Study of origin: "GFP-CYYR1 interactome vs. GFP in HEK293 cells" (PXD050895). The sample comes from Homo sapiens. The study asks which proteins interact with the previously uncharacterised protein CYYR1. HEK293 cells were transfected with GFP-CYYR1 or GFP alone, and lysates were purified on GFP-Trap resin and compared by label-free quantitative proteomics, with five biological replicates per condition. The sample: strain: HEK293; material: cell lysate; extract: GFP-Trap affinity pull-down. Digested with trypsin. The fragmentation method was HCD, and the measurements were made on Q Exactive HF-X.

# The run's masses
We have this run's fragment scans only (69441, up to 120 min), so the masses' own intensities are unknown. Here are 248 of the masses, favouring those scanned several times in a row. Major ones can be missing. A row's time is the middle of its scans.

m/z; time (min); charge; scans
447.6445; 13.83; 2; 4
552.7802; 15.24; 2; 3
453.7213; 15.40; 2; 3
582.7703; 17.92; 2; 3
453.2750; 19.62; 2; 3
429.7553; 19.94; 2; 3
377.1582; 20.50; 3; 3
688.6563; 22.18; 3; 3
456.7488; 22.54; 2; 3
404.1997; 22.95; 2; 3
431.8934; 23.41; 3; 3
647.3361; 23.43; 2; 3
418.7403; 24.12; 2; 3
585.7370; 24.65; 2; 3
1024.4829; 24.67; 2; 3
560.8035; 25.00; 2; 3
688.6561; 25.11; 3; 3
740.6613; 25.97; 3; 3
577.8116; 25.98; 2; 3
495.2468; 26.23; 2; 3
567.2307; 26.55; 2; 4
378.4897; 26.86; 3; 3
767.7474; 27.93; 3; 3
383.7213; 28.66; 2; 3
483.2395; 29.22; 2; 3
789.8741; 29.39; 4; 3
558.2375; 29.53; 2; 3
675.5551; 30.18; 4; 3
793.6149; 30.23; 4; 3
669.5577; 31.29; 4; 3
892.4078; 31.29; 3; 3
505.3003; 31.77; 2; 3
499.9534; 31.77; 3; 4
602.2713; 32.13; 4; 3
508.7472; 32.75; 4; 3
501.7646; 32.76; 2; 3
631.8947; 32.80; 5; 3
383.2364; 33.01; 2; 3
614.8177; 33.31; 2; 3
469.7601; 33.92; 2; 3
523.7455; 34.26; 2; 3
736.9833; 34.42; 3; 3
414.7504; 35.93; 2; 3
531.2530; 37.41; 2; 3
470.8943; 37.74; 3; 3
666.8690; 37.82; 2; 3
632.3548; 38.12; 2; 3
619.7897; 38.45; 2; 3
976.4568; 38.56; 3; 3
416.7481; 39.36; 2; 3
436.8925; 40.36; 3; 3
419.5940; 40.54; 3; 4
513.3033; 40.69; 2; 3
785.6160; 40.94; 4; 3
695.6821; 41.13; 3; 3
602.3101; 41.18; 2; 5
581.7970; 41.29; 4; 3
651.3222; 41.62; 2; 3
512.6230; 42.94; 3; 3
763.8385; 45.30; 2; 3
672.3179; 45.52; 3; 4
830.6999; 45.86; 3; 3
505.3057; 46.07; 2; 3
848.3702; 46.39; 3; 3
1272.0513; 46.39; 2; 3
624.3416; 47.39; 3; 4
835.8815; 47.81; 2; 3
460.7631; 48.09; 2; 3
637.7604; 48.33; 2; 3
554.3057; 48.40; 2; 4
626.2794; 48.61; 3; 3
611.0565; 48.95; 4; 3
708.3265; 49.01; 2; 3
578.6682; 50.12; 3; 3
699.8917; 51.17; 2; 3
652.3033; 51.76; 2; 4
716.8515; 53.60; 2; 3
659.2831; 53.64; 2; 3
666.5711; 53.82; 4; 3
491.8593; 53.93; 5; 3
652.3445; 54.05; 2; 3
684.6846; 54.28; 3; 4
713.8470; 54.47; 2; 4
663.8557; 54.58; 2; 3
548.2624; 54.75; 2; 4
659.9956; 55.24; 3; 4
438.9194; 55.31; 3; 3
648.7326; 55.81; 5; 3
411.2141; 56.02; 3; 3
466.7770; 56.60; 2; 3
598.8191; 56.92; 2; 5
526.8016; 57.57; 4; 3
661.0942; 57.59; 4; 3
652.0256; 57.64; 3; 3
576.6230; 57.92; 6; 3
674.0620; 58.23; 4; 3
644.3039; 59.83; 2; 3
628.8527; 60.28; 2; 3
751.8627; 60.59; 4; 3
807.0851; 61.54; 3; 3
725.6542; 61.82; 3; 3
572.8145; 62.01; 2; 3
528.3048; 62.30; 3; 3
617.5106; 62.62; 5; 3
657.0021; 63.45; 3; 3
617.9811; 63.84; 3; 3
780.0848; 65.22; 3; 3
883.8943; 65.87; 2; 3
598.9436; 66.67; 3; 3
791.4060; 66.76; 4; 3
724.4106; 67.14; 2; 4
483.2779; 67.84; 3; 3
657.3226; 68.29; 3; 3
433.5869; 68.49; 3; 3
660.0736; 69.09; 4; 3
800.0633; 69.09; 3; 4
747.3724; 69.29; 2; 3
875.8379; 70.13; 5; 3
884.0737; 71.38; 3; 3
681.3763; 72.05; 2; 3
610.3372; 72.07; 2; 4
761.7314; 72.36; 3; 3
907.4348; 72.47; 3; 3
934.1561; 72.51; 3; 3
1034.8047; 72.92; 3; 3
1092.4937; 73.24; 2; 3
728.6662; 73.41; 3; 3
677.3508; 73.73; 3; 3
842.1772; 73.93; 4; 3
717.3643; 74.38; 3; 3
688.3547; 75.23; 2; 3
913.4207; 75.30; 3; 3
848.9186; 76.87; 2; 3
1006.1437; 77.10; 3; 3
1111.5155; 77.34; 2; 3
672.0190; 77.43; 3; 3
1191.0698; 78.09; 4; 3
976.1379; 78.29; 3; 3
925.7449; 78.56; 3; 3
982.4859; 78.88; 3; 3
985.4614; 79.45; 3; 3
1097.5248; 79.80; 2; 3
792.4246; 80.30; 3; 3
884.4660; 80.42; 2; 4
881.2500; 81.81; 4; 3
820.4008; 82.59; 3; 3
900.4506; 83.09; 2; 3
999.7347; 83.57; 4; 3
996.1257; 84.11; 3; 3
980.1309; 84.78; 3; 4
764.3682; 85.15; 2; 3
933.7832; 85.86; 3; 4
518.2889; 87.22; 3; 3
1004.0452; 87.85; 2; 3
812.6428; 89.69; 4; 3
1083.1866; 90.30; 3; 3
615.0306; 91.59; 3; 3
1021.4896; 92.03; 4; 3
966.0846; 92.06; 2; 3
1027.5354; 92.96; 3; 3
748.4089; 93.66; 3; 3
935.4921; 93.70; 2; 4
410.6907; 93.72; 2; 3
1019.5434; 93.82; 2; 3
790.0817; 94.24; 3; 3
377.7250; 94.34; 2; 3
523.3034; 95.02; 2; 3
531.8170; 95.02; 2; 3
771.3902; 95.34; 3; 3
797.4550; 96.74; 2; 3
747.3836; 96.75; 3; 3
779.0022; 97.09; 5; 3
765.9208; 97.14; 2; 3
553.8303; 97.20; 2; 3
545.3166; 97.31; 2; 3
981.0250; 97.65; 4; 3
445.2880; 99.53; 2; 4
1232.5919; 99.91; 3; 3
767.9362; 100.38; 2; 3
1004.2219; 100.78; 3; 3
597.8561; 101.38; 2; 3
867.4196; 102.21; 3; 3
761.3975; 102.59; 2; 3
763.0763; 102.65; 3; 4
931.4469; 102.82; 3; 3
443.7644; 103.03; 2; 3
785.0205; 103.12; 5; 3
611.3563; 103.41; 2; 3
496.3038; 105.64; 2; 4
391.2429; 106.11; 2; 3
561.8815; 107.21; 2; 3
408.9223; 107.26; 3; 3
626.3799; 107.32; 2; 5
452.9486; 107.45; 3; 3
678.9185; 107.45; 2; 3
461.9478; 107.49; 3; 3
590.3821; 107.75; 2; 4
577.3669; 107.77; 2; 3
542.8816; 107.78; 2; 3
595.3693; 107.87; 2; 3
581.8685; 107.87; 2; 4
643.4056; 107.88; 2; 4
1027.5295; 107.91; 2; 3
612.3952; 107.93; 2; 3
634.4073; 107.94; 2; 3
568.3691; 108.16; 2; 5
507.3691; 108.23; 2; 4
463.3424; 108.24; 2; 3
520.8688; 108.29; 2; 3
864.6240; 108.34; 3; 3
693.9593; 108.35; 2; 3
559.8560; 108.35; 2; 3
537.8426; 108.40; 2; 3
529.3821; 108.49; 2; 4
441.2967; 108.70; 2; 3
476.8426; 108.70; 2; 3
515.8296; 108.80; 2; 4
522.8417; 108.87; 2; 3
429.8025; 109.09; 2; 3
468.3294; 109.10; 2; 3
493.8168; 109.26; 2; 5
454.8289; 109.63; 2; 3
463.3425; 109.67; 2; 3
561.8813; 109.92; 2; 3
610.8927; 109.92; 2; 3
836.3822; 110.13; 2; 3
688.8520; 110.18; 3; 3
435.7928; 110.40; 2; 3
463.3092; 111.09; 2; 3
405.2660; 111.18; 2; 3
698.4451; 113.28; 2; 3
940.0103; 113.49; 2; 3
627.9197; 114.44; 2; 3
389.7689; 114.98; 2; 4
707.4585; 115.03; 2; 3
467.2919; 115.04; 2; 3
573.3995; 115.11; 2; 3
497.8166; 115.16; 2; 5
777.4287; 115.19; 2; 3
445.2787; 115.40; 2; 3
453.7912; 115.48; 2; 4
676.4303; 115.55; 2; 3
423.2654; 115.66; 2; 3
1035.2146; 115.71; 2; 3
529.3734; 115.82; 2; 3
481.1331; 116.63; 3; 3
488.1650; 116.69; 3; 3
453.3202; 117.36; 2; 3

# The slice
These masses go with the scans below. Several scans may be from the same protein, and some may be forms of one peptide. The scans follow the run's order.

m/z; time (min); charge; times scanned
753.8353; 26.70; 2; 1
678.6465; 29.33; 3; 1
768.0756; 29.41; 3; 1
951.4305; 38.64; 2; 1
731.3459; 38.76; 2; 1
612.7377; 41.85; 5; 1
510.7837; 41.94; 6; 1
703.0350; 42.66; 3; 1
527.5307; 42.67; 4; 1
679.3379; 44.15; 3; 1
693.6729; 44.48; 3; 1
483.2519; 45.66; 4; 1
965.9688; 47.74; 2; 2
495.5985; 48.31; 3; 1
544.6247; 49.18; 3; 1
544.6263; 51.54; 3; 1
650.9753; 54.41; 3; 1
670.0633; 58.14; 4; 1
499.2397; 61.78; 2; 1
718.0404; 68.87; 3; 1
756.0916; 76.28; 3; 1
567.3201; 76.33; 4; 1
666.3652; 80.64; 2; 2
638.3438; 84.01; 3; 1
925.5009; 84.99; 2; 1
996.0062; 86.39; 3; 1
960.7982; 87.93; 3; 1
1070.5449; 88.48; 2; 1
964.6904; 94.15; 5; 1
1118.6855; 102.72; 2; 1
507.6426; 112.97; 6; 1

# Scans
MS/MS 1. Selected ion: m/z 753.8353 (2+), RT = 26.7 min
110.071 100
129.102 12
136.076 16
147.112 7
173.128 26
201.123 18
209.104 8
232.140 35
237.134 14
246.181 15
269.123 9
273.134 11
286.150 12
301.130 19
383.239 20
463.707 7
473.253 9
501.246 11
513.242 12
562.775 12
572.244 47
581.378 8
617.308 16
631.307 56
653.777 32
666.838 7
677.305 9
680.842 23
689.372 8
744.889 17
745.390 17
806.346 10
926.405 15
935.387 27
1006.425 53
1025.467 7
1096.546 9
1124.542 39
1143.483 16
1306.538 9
Best match: TVYHAEEVQCDGR - high
Peaks accounted for:
110.071: imm(H)
136.076: imm(Y)
173.128: a2
201.123: b2
209.104: int. HA
232.140: y2
273.134: int. YH-CO
301.130: int. YH
473.253: a4
501.246: b4
572.244: y10 2+
653.777: y11 2+
677.305: y6
806.346: y7
935.387: y8
1006.425: y9
1143.483: y10
1306.538: y11
Probably mixed in: ERHPGSFDVVHVK (2+, m/z 753.89): y1 147.112, y2 246.181, b2 286.150, y3 383.239, y5 581.378, b8 926.405, b10 1124.542

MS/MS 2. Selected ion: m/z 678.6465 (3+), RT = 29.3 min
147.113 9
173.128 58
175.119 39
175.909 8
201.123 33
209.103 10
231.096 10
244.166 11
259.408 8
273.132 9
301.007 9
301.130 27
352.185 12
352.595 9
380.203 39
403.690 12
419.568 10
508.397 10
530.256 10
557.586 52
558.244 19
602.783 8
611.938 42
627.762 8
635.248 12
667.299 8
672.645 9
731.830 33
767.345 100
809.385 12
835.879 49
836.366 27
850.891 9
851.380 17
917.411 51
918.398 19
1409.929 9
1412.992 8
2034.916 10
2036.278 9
Against scan 1, this peptide measures about 527.26 Da heavier. Recurring here: scan 1's b2. Shifted by that mass, divided by the ion's charge: that scan's y10 2+ to 835.879 (y14 2+ here), y11 2+ to 917.411 (y15 2+ here).
Best match: TVYHAEEVQCDGRSFHR - high
Peaks accounted for:
173.128: a2
175.119: y1
201.123: b2
209.103: int. HA
301.130: int. YH
380.203: y6 2+
557.586: y14 3+
602.783: y10 2+
611.938: y15 3+
667.299: y11 2+
672.645: precursor-H2O 3+
731.830: y12 2+
767.345: y13 2+
835.879: y14 2+
917.411: y15 2+

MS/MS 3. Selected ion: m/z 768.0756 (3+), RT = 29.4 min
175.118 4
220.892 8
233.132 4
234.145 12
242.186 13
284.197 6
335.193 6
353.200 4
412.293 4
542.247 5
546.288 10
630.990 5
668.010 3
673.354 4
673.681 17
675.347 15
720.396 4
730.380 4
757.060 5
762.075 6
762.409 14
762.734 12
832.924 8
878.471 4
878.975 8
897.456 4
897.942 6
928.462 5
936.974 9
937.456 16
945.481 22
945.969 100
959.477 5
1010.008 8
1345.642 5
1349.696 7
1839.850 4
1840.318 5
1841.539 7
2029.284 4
Best match: LGIKPESVQ(deam)PHRPTTNPNTSK - fairly high
Peaks accounted for:
234.145: y2
242.186: int. IK
284.197: b3
335.193: y3
412.293: b4
542.247: int. PESVQ(deam)
546.288: y5
673.681: y18 3+
675.347: y12 2+
730.380: y20 3+
762.075: precursor-H2O 3+
762.409: precursor-NH3 3+
832.924: y15 2+
878.975: b16 2+
936.974: y17-H2O 2+
937.456: y17-NH3 2+
945.969: y17 2+
959.477: y9
1010.008: y18 2+
1349.696: y12

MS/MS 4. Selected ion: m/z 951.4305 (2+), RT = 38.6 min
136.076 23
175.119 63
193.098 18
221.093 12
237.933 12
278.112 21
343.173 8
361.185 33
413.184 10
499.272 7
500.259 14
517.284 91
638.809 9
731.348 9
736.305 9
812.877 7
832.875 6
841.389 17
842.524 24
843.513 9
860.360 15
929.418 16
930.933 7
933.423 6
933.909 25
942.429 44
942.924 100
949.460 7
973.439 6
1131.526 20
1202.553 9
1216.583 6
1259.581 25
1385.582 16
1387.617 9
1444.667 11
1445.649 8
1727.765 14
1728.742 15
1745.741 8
Best match: GYGYGQGAGTLNMDRGER - fairly high
Peaks accounted for:
136.076: imm(Y)
175.119: y1
193.098: a2
221.093: b2
278.112: b3
343.173: y3-H2O
361.185: y3
499.272: y4-H2O
500.259: y4-NH3
517.284: y4
638.809: y12 2+
731.348: y14 2+
736.305: b8-H2O
812.877: y15 2+
832.875: y16-NH3 2+
841.389: y16 2+
860.360: y7-NH3
942.429: precursor-H2O 2+
942.924: precursor-NH3 2+
1131.526: y10-NH3
1202.553: y11-NH3
1259.581: y12-NH3
1385.582: b14
1444.667: y14-NH3
1727.765: b17

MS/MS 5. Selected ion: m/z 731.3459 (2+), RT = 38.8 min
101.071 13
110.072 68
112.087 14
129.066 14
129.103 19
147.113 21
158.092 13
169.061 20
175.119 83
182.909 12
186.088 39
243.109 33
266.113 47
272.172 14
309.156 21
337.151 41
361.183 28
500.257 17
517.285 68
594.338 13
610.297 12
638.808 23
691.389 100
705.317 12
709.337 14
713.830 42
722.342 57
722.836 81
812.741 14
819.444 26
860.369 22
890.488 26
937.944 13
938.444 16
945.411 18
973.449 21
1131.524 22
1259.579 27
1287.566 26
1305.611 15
Compared with scan 4, this peptide measures about 440.17 Da lighter. Recurring here: scan 4's y1, y3, y4 and y12 2+. Moved by the same mass: that scan's b14 to 945.411 (b10 here).
Best match: GQGAGTLNMDRGER - fairly high
Peaks accounted for:
101.071: imm(Q)
112.087: imm(R-NH3)
129.066: int. GA
158.092: a2
169.061: b2-NH3
175.119: y1
186.088: b2
243.109: b3
361.183: y3
500.257: y4-NH3
517.285: y4
610.297: y11 2+
638.808: y12 2+
722.342: precursor-H2O 2+
722.836: precursor-NH3 2+
860.369: y7-NH3
945.411: b10
973.449: y8-NH3
1131.524: y10-NH3
1259.579: y12-NH3
1287.566: b13

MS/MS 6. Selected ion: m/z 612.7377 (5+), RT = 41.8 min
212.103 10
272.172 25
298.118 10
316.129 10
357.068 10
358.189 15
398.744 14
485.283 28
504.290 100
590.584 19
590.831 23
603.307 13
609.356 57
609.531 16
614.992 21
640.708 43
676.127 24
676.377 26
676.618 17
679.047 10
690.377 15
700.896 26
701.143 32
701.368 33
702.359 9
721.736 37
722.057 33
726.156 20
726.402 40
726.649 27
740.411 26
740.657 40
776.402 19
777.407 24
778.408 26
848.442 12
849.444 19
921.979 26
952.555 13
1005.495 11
Best match: TGTVARDPVQDHRPLAQPLPNPSAPLRR - fairly high
Peaks accounted for:
398.744: y7 2+
504.290: y9 2+
609.356: y11 2+
614.992: b17 3+
640.708: y17 3+
679.047: y18 3+
701.368: b7
721.736: y19 3+
849.444: b16-NH3 2+
921.979: b17 2+

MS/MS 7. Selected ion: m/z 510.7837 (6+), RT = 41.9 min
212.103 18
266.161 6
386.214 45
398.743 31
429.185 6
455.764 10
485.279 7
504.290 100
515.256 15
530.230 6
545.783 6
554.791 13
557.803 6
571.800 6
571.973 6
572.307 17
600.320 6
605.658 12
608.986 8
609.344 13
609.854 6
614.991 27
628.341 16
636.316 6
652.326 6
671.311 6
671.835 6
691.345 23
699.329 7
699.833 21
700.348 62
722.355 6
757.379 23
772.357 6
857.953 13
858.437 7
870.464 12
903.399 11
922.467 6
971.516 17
The same neutral mass as scan 6, at another charge and at about the same time. Shared peaks include scan 6's b17 3+, y7 2+ and y9 2+.
Best match: TGTVARDPVQDHRPLAQPLPNPSAPLRR - low
Peaks accounted for:
266.161: y7 3+
398.743: y7 2+
455.764: y8 2+
504.290: y9 2+
572.307: b16 3+
614.991: b17 3+
757.379: b14-NH3 2+
857.953: b16 2+
Probably mixed in: MGAYHTIELEPNR (3+, m/z 510.92): y3 386.214, y4 515.256, y5 628.341, y7 870.464, b8 903.399, y8 971.516

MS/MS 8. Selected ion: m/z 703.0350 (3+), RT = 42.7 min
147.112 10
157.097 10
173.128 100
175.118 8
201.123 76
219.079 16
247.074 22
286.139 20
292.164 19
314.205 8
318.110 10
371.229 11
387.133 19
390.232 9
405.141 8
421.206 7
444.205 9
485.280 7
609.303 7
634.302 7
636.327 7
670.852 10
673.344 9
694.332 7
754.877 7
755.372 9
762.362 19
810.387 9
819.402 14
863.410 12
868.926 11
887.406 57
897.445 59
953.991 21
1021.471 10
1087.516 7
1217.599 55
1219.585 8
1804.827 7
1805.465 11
Best match: SLIGVEYKPVSATGAEDKDK - high
Peaks accounted for:
147.112: y1
157.097: int. GV
173.128: a2
201.123: b2
286.139: int. GVE
292.164: int. YK
314.205: b3
371.229: b4
390.232: y3
421.206: int. EYK
444.205: int. AEDK
485.280: b9-H2O 2+
609.303: y12 2+
634.302: y5
636.327: y18 3+
673.344: y13 2+
754.877: y14 2+
755.372: y14 2+ M+1
762.362: y7
810.387: y15-H2O 2+
819.402: y15 2+
863.410: y8
868.926: y16 2+
897.445: y17 2+
953.991: y18 2+
1021.471: y10
1217.599: y12
Probably mixed in: DMASLPSESNEPK (2+, m/z 702.82): b2 247.074, b3 318.110, b4 405.141, y8 887.406, y10 1087.516

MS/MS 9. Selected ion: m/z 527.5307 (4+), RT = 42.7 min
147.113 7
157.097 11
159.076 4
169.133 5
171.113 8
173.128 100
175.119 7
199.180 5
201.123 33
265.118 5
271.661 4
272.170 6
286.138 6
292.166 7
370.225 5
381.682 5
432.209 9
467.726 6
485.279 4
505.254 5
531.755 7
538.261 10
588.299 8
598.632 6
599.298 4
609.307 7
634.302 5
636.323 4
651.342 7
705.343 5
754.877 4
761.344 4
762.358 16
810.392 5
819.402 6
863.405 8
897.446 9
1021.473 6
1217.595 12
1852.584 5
The same neutral mass as scan 8, at another charge and at about the same time. Shared peaks include scan 8's y8, y10, y12, y12 2+, y14 2+, y15 2+, y17 2+ and y18 3+.
Best match: SLIGVEYKPVSATGAEDKDK - high
Peaks accounted for:
147.113: y1
157.097: int. GV
159.076: int. SA
171.113: int. IG
173.128: a2
201.123: b2
286.138: int. GVE
292.166: int. YK
381.682: y7 2+
432.209: y8 2+
467.726: y9 2+
485.279: b9-H2O 2+
505.254: y4
598.632: y17 3+
609.307: y12 2+
634.302: y5
636.323: y18 3+
705.343: y6
754.877: y14 2+
762.358: y7
810.392: y15-H2O 2+
819.402: y15 2+
863.405: y8
897.446: y17 2+
1021.473: y10
1217.595: y12

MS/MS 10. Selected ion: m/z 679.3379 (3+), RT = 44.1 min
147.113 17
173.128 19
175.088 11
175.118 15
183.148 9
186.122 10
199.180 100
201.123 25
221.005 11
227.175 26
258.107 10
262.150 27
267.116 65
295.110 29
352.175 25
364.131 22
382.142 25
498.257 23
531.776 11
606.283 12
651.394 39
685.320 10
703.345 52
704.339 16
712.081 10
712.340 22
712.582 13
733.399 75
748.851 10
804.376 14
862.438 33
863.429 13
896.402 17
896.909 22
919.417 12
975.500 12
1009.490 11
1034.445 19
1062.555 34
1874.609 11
Best match: LIQEGKAYVDDTPAEQMK - fairly high
Peaks accounted for:
147.113: y1
199.180: a2
227.175: b2
352.175: y6 2+
703.345: y6
896.909: y16-NH3 2+
919.417: y8
1034.445: y9
Probably mixed in: MYSIEPADRFK (2+, m/z 678.83): b2 295.110, b3 382.142, y6 733.399, y7 862.438, y9 1062.555

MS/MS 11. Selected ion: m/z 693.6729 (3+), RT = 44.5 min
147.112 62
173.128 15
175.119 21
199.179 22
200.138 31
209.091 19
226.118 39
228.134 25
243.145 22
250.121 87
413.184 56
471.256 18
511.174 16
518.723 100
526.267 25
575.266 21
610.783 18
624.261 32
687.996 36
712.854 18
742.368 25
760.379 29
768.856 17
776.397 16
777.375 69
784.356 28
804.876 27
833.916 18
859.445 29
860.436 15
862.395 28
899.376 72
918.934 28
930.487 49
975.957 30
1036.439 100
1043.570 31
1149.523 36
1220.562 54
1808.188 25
Best match: KNLDSTTVAIHDEEIYCK - high
Peaks accounted for:
147.112: y1
200.138: int. NL-CO
226.118: b2-NH3
228.134: int. NL
243.145: b2
250.121: y2
413.184: y3
471.256: b4
511.174: int. HDEE
518.723: y8 2+
526.267: y4
575.266: y9 2+
610.783: y10 2+
687.996: precursor-NH3 3+
712.854: b13 2+
742.368: b7-H2O
760.379: b7
768.856: b14-NH3 2+
777.375: b14 2+
784.356: y6
804.876: y14 2+
833.916: b15 2+
859.445: b8
862.395: y15 2+
899.376: y7
918.934: y16 2+
930.487: b9
975.957: y17 2+
1036.439: y8
1043.570: b10
1149.523: y9
1220.562: y10

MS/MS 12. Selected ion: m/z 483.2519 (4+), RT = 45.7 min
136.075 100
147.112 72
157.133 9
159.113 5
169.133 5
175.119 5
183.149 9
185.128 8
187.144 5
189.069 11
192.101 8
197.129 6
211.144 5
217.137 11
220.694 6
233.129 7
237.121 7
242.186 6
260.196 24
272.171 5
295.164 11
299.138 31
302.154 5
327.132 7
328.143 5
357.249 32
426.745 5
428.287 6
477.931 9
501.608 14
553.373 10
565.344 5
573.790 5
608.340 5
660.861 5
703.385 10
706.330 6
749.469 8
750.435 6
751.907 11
Best match: YYTPYQEHVALHAPIK - high
Peaks accounted for:
136.075: imm(Y)
147.112: y1
157.133: int. AL-CO
183.149: int. PI-CO
185.128: int. AL
211.144: int. PI
242.186: y2-H2O
260.196: y2
299.138: a2
327.132: b2
357.249: y3
428.287: y4
501.608: y13 3+
565.344: y5
703.385: y12 2+
749.469: y7
751.907: y13 2+

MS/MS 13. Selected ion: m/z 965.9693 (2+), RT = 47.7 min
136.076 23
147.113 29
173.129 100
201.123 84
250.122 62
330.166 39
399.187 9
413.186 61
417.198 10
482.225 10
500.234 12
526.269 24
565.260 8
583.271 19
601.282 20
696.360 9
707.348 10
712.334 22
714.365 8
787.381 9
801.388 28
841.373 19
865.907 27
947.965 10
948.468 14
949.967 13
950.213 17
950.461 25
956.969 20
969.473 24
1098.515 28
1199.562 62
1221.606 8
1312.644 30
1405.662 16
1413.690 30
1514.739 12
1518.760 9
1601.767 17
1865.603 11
Best match: SLESTTLTEKEGEIYCK - high
Peaks accounted for:
136.076: imm(Y)
147.113: y1
173.129: a2
201.123: b2
250.122: y2
330.166: b3
399.187: b4-H2O
413.186: y3
417.198: b4
500.234: b5-H2O
526.269: y4
601.282: b6-H2O
707.348: y12 2+
712.334: y6
714.365: b7-H2O
801.388: y14 2+
841.373: y7
865.907: y15 2+
956.969: precursor-H2O 2+
969.473: y8
1098.515: y9
1199.562: y10
1312.644: y11
1405.662: b13
1413.690: y12
1514.739: y13
1518.760: b14
1601.767: y14

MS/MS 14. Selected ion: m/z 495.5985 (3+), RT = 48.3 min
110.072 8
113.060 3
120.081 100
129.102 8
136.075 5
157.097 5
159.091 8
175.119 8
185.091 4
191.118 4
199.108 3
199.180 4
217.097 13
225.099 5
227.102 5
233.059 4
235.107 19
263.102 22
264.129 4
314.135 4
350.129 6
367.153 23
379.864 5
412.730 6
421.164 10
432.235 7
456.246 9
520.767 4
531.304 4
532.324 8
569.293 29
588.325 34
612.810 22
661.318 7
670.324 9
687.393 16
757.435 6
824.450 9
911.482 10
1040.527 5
Best match: WEFKHPQPFLR - fairly high
Peaks accounted for:
110.072: imm(H)
120.081: imm(F)
159.091: imm(W)
175.119: y1
532.324: y4
757.435: y6
Probably mixed in: FDSPESHVGVAWR (3+, m/z 496.24): b2 263.102, y3 432.235, y4 531.304, y5 588.325, y6 687.393, y7 824.450, y8 911.482, y9 1040.527

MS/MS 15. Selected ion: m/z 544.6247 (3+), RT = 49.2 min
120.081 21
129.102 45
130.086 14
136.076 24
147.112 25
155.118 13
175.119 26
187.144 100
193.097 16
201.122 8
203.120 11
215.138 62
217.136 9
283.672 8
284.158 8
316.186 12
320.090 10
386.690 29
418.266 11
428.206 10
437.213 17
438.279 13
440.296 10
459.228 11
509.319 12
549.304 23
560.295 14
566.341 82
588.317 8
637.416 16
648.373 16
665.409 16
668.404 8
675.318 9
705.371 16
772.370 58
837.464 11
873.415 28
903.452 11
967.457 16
Best match: RLPAAGVGDM(ox)VMATVK - high
Peaks accounted for:
129.102: y1-H2O
130.086: y1-NH3
147.112: y1
175.119: b3-H2O 2+
201.122: y4-NH3 2+
283.672: b6 2+
320.090: int. GDM(ox)
418.266: y4
438.279: b4
509.319: b5
549.304: y5
566.341: b6
637.416: a7
648.373: y6
665.409: b7
837.464: b9
967.457: y9

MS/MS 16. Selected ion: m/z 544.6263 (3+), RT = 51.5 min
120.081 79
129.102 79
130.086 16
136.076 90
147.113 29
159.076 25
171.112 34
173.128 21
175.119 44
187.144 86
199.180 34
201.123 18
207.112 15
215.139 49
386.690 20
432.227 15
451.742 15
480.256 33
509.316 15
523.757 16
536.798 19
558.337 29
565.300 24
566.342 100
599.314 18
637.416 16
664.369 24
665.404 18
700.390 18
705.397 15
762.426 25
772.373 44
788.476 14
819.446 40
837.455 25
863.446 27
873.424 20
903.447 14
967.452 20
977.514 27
Same precursor as scan 15, but 2 min later. A modification may sit on another residue here, which would move the fragments between the two sites. Shared peaks include that scan's b5, b6, b7, b9, y1 and y9.
Best match: RLPAAGVGDMVM(ox)ATVK - fairly high
Peaks accounted for:
129.102: y1-H2O
130.086: y1-NH3
147.113: y1
175.119: b3-H2O 2+
201.123: y4-NH3 2+
509.316: b5
565.300: y5
566.342: b6
637.416: a7
664.369: y6
665.404: b7
705.397: b8-NH3
819.446: b9-H2O
837.455: b9
967.452: y9

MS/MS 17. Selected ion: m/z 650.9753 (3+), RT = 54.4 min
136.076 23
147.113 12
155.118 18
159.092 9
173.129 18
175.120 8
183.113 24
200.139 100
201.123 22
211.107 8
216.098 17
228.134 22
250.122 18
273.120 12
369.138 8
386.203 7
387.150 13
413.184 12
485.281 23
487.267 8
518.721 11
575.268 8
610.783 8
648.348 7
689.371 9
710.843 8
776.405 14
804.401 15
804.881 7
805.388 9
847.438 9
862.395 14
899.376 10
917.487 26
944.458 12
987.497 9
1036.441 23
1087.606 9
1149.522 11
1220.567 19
Compared with scan 11, the neutral mass is about 128.09 Da lighter. The peaks in common include scan 11's y8, y8 2+, y9, y9 2+, y10, y10 2+, y14 2+ and y15 2+.
Best match: NLDSTTVAIHDEEIYCK - high
Peaks accounted for:
136.076: imm(Y)
147.113: y1
173.129: int. TV-CO
183.113: int. TV-H2O
200.139: a2
201.123: int. TV
211.107: b2-NH3
228.134: b2
250.122: y2
413.184: y3
518.721: y8 2+
575.268: y9 2+
610.783: y10 2+
710.843: y12 2+
804.881: y14 2+
805.388: y14 2+ M+1
862.395: y15 2+
899.376: y7
1036.441: y8
1149.522: y9
1220.567: y10

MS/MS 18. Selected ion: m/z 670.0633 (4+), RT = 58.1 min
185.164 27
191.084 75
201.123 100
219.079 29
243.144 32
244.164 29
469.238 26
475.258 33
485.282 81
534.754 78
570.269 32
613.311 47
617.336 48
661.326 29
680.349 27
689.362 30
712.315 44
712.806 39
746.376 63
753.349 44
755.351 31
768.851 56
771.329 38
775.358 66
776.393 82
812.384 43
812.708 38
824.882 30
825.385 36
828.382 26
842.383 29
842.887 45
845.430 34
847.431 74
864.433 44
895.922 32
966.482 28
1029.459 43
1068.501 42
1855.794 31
Best match: (ac)-AEPRQEFEVMEDHAGTYGLGDRK - fairly high
Peaks accounted for:
475.258: y4
753.349: b6
775.358: y14 2+
812.384: y21 3+
824.882: y15 2+
825.385: y15 2+ M+1
966.482: y9
1029.459: b8

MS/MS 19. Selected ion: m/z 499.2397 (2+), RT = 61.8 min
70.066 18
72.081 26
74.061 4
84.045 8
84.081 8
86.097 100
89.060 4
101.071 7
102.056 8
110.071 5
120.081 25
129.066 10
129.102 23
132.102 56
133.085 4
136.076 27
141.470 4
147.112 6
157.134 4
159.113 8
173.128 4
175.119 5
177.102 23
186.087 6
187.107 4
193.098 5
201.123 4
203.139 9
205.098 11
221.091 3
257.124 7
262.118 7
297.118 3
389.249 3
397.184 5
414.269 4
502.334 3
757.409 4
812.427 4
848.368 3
Best match: GFGYGQGAGAL - low
Peaks accounted for:
84.045: imm(Q-NH3)
86.097: imm(L/I)
101.071: imm(Q)
120.081: imm(F)
129.066: int. GA
132.102: y1
136.076: imm(Y)
177.102: a2
186.087: int. GQ
193.098: int. GY-CO
203.139: y2
205.098: b2
221.091: int. GY
257.124: int. QGA
262.118: b3
848.368: b10-H2O

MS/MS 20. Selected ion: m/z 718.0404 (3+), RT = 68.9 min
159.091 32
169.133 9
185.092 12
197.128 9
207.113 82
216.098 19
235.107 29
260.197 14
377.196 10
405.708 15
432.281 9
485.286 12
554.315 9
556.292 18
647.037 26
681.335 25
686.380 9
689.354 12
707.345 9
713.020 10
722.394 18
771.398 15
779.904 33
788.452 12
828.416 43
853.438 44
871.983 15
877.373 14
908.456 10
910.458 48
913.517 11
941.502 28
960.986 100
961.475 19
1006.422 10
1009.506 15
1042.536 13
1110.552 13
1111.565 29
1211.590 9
Best match: RELAEATGLTTTQVSNWFK - fairly high
Peaks accounted for:
159.091: imm(W)
377.196: b7-H2O 2+
405.708: b8-H2O 2+
681.335: y5
771.398: b7
779.904: b15 2+
828.416: b8
908.456: y7
941.502: b9
1009.506: y8
1042.536: b10
1110.552: y9
1211.590: y10

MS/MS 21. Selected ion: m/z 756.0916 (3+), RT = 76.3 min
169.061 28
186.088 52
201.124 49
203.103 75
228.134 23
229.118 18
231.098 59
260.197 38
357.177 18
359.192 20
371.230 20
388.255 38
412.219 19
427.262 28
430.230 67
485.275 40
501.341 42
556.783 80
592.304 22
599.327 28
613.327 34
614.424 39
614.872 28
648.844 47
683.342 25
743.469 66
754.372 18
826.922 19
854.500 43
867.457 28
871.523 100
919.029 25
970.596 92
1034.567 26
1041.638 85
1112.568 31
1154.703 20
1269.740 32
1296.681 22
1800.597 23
Best match: TEKAPKDQVDIAVQELLQLK - high
Peaks accounted for:
201.124: int. DI-CO
203.103: a2
228.134: int. QV
229.118: int. DI
231.098: b2
260.197: y2
357.177: int. VQE
359.192: b3
371.230: y3-NH3
388.255: y3
412.219: b4-H2O
427.262: y7-H2O 2+
430.230: b4
501.341: y4
556.783: b10 2+
613.327: b11 2+
614.424: y5
648.844: b12 2+
743.469: y6
826.922: b15 2+
854.500: y7-NH3
871.523: y7
919.029: y16 2+
970.596: y8
1041.638: y9
1112.568: b10
1154.703: y10
1269.740: y11
1296.681: b12

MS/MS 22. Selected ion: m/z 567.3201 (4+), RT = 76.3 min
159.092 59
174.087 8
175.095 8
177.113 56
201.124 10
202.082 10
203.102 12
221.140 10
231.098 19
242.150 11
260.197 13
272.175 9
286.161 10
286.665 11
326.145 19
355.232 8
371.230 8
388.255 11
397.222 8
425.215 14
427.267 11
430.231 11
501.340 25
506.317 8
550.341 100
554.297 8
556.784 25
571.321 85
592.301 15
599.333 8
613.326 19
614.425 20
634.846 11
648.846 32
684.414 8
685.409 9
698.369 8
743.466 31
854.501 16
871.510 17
The same neutral mass as scan 21, at another charge and at about the same time. The peaks in common include that scan's b10 2+, b11 2+, b12 2+, y2, y3, y4, y5 and y6.
Best match: TEKAPKDQVDIAVQELLQLK - high
Peaks accounted for:
203.102: a2
231.098: b2
260.197: y2
355.232: int. LLQ
371.230: y3-NH3
388.255: y3
430.231: b4
501.340: y4
556.784: b10 2+
613.326: b11 2+
614.425: y5
648.846: b12 2+
743.466: y6
854.501: y7-NH3

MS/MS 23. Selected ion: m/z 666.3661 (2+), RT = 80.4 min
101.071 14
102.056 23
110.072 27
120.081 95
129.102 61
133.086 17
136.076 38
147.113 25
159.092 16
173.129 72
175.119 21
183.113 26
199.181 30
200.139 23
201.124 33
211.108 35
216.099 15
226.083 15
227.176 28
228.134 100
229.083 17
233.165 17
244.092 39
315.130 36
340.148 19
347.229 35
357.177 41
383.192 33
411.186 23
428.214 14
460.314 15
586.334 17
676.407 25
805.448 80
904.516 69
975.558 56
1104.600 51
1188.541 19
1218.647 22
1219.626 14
Best match: INEAVECLLSLK - high
Peaks accounted for:
102.056: imm(E)
129.102: y1-H2O
147.113: y1
173.129: int. LS-CO
183.113: int. LS-H2O
199.181: int. LL-CO
200.139: a2
201.124: int. LS
211.108: b2-NH3
216.099: int. NE-CO
226.083: int. NE-H2O
227.176: int. LL
228.134: b2
244.092: int. NE
315.130: int. NEA
340.148: b3-NH3
347.229: y3
357.177: b3
411.186: b4-NH3
428.214: b4
460.314: y4
676.407: y6
805.448: y7
904.516: y8
975.558: y9
1104.600: y10
1218.647: y11

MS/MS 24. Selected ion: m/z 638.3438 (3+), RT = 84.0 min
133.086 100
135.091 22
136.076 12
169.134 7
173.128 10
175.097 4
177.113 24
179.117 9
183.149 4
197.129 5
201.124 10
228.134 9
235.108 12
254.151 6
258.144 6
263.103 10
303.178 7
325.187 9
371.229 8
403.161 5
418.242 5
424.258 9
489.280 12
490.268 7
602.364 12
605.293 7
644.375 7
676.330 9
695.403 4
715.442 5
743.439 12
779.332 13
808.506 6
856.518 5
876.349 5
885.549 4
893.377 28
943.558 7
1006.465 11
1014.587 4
Best match: ISLGLPVGAVINCADNTGAK - fairly high
Peaks accounted for:
173.128: a2
201.124: b2
228.134: int. VGA
254.151: int. PVG
258.144: y3-NH3
325.187: int. PVGA
371.229: b4
424.258: int. PVGAV
490.268: y5
605.293: y6
676.330: y7
779.332: y8
808.506: b9
876.349: y9-NH3
893.377: y9
1006.465: y10

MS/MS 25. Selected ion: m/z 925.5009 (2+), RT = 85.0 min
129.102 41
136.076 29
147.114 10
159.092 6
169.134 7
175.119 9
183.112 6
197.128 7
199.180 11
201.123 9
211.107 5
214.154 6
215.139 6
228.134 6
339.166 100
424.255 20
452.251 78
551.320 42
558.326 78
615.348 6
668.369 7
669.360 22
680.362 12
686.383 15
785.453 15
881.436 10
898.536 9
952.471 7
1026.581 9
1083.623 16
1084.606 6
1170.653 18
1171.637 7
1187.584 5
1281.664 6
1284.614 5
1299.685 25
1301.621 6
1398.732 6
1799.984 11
Best match: SPPAVVEEKWKPQAQR - fairly high
Peaks accounted for:
159.092: imm(W)
175.119: y1
424.255: a5
452.251: b5
551.320: b6
680.362: b7
1281.664: y10-H2O
1299.685: y10

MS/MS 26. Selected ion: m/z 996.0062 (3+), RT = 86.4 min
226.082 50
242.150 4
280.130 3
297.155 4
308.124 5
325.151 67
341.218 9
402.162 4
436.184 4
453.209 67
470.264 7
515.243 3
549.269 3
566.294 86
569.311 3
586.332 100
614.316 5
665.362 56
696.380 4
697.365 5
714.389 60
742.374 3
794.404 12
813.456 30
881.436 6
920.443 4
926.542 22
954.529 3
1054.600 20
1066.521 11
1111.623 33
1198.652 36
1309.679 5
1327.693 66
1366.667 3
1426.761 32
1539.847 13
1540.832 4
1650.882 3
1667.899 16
Best match: no peptide assigned

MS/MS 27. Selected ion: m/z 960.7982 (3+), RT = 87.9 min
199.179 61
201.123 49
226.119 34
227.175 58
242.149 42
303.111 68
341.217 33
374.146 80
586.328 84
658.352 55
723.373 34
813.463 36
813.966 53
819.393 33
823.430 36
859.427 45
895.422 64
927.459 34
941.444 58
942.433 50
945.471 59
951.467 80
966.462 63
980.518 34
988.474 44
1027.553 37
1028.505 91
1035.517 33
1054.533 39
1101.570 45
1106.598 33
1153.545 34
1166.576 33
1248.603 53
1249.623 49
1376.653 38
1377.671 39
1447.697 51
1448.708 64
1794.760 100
Best match: not identified

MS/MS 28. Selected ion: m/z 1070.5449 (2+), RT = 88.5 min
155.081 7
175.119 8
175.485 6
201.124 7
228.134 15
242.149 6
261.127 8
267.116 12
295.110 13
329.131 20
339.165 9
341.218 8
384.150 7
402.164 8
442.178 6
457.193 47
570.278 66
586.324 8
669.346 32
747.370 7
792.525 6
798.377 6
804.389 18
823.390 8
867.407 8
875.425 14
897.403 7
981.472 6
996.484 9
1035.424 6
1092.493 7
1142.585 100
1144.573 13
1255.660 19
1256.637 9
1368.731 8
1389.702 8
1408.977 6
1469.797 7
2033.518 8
Best match: MYFTQTLLPGLAGPSGEMVK - fairly high
Peaks accounted for:
242.149: int. GLA
267.116: a2
295.110: b2
442.178: b3
747.370: y7
804.389: y8
867.407: b7-H2O
875.425: y9
981.472: b8-NH3
1142.585: y12
1255.660: y13
1469.797: y15

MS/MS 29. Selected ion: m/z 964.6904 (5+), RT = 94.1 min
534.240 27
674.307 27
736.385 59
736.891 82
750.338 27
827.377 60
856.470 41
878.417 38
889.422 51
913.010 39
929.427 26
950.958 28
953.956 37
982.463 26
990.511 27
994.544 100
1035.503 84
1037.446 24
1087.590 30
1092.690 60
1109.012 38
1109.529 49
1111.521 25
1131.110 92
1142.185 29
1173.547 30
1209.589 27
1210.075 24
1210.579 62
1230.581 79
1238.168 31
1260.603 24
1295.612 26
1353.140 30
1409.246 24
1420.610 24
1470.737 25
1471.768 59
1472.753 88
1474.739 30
Best match: none found

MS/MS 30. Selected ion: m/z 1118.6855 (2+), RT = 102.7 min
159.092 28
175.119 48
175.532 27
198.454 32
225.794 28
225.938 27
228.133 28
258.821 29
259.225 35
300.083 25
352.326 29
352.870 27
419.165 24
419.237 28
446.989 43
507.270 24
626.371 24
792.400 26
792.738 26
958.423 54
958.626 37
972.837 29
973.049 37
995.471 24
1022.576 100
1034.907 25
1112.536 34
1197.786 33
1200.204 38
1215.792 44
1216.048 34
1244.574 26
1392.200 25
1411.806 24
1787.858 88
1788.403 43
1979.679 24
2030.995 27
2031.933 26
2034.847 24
Best match: no peptide assigned

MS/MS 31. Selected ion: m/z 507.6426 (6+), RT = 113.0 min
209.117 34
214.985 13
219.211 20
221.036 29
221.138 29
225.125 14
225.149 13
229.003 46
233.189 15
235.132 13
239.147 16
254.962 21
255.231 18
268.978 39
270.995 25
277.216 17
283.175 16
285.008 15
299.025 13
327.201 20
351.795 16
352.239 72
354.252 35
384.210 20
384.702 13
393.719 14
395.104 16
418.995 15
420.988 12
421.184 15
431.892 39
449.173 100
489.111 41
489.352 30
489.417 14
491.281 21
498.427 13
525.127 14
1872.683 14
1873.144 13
Best match: unassigned

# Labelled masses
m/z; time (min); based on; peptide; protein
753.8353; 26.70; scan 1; TVYHAEEVQCDGR; CSRP2
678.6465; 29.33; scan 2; TVYHAEEVQCDGRSFHR; CSRP2
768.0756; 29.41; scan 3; LGIKPESVQ(deam)PHRPTTNPNTSK; CSRP2
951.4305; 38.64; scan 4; GYGYGQGAGTLNMDRGER; CSRP2
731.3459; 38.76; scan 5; GQGAGTLNMDRGER; CSRP2
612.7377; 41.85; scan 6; TGTVARDPVQDHRPLAQPLPNPSAPLRR; KATNB1
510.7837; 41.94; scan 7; TGTVARDPVQDHRPLAQPLPNPSAPLRR (uncertain); KATNB1, if the peptide is right
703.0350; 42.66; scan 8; SLIGVEYKPVSATGAEDKDK; EPRS1
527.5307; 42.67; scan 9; SLIGVEYKPVSATGAEDKDK; EPRS1
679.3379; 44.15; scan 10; LIQEGKAYVDDTPAEQMK; EPRS1
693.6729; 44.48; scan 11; KNLDSTTVAIHDEEIYCK; CSRP2
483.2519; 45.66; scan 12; YYTPYQEHVALHAPIK; a variant or close relative of ZNF618
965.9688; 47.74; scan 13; SLESTTLTEKEGEIYCK; CSRP2
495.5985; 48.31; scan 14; WEFKHPQPFLR; EPRS1
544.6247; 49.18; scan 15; RLPAAGVGDM(ox)VMATVK; RPL23
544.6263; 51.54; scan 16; RLPAAGVGDMVM(ox)ATVK; RPL23
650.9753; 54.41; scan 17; NLDSTTVAIHDEEIYCK; CSRP2
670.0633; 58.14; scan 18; (ac)-AEPRQEFEVMEDHAGTYGLGDRK; MAPT
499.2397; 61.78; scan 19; GFGYGQGAGAL (only a guess); CSRP2, if the peptide is right
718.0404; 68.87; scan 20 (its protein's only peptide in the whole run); RELAEATGLTTTQVSNWFK; SIX1 (or a close relative) (rests on one peptide)
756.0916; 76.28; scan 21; TEKAPKDQVDIAVQELLQLK; EPRS1
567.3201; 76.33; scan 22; TEKAPKDQVDIAVQELLQLK; EPRS1
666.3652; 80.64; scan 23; INEAVECLLSLK; EPRS1
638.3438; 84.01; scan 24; ISLGLPVGAVINCADNTGAK; RPL23
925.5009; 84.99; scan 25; SPPAVVEEKWKPQAQR; ZNF618
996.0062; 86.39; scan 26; unassigned; -
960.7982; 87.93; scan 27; unassigned; -
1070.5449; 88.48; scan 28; MYFTQTLLPGLAGPSGEMVK; MLH1
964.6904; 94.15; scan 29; unassigned; -
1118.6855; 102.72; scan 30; unassigned; -
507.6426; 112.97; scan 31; unassigned; -

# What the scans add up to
- Scans 1, 2, 3, 4, 5, 11, 13 and 17: 8 peptides of Cysteine and glycine-rich protein 2 (CSRP2, Q16527). These scans cover residues 16-32, 42-59, 70-108 and 152-168 of its 193 residues. Scan 19 may belong here too.
- Scans 8, 9, 10, 14, 21, 22 and 23: 5 peptides of Bifunctional glutamate/proline--tRNA ligase (EPRS1, P07814). These scans cover residues 283-300, 850-861, 920-939, 944-963 and 1153-1163 of its 1512 residues.
- Scans 12 and 25: 2 peptides of Zinc finger protein 618 (ZNF618, Q5T7W0) or of its close relatives.
- Scans 15, 16 and 24: 2 peptides of Large ribosomal subunit protein uL14 (RPL23, P62829). These scans cover residues 16-35 and 51-66 of its 140 residues.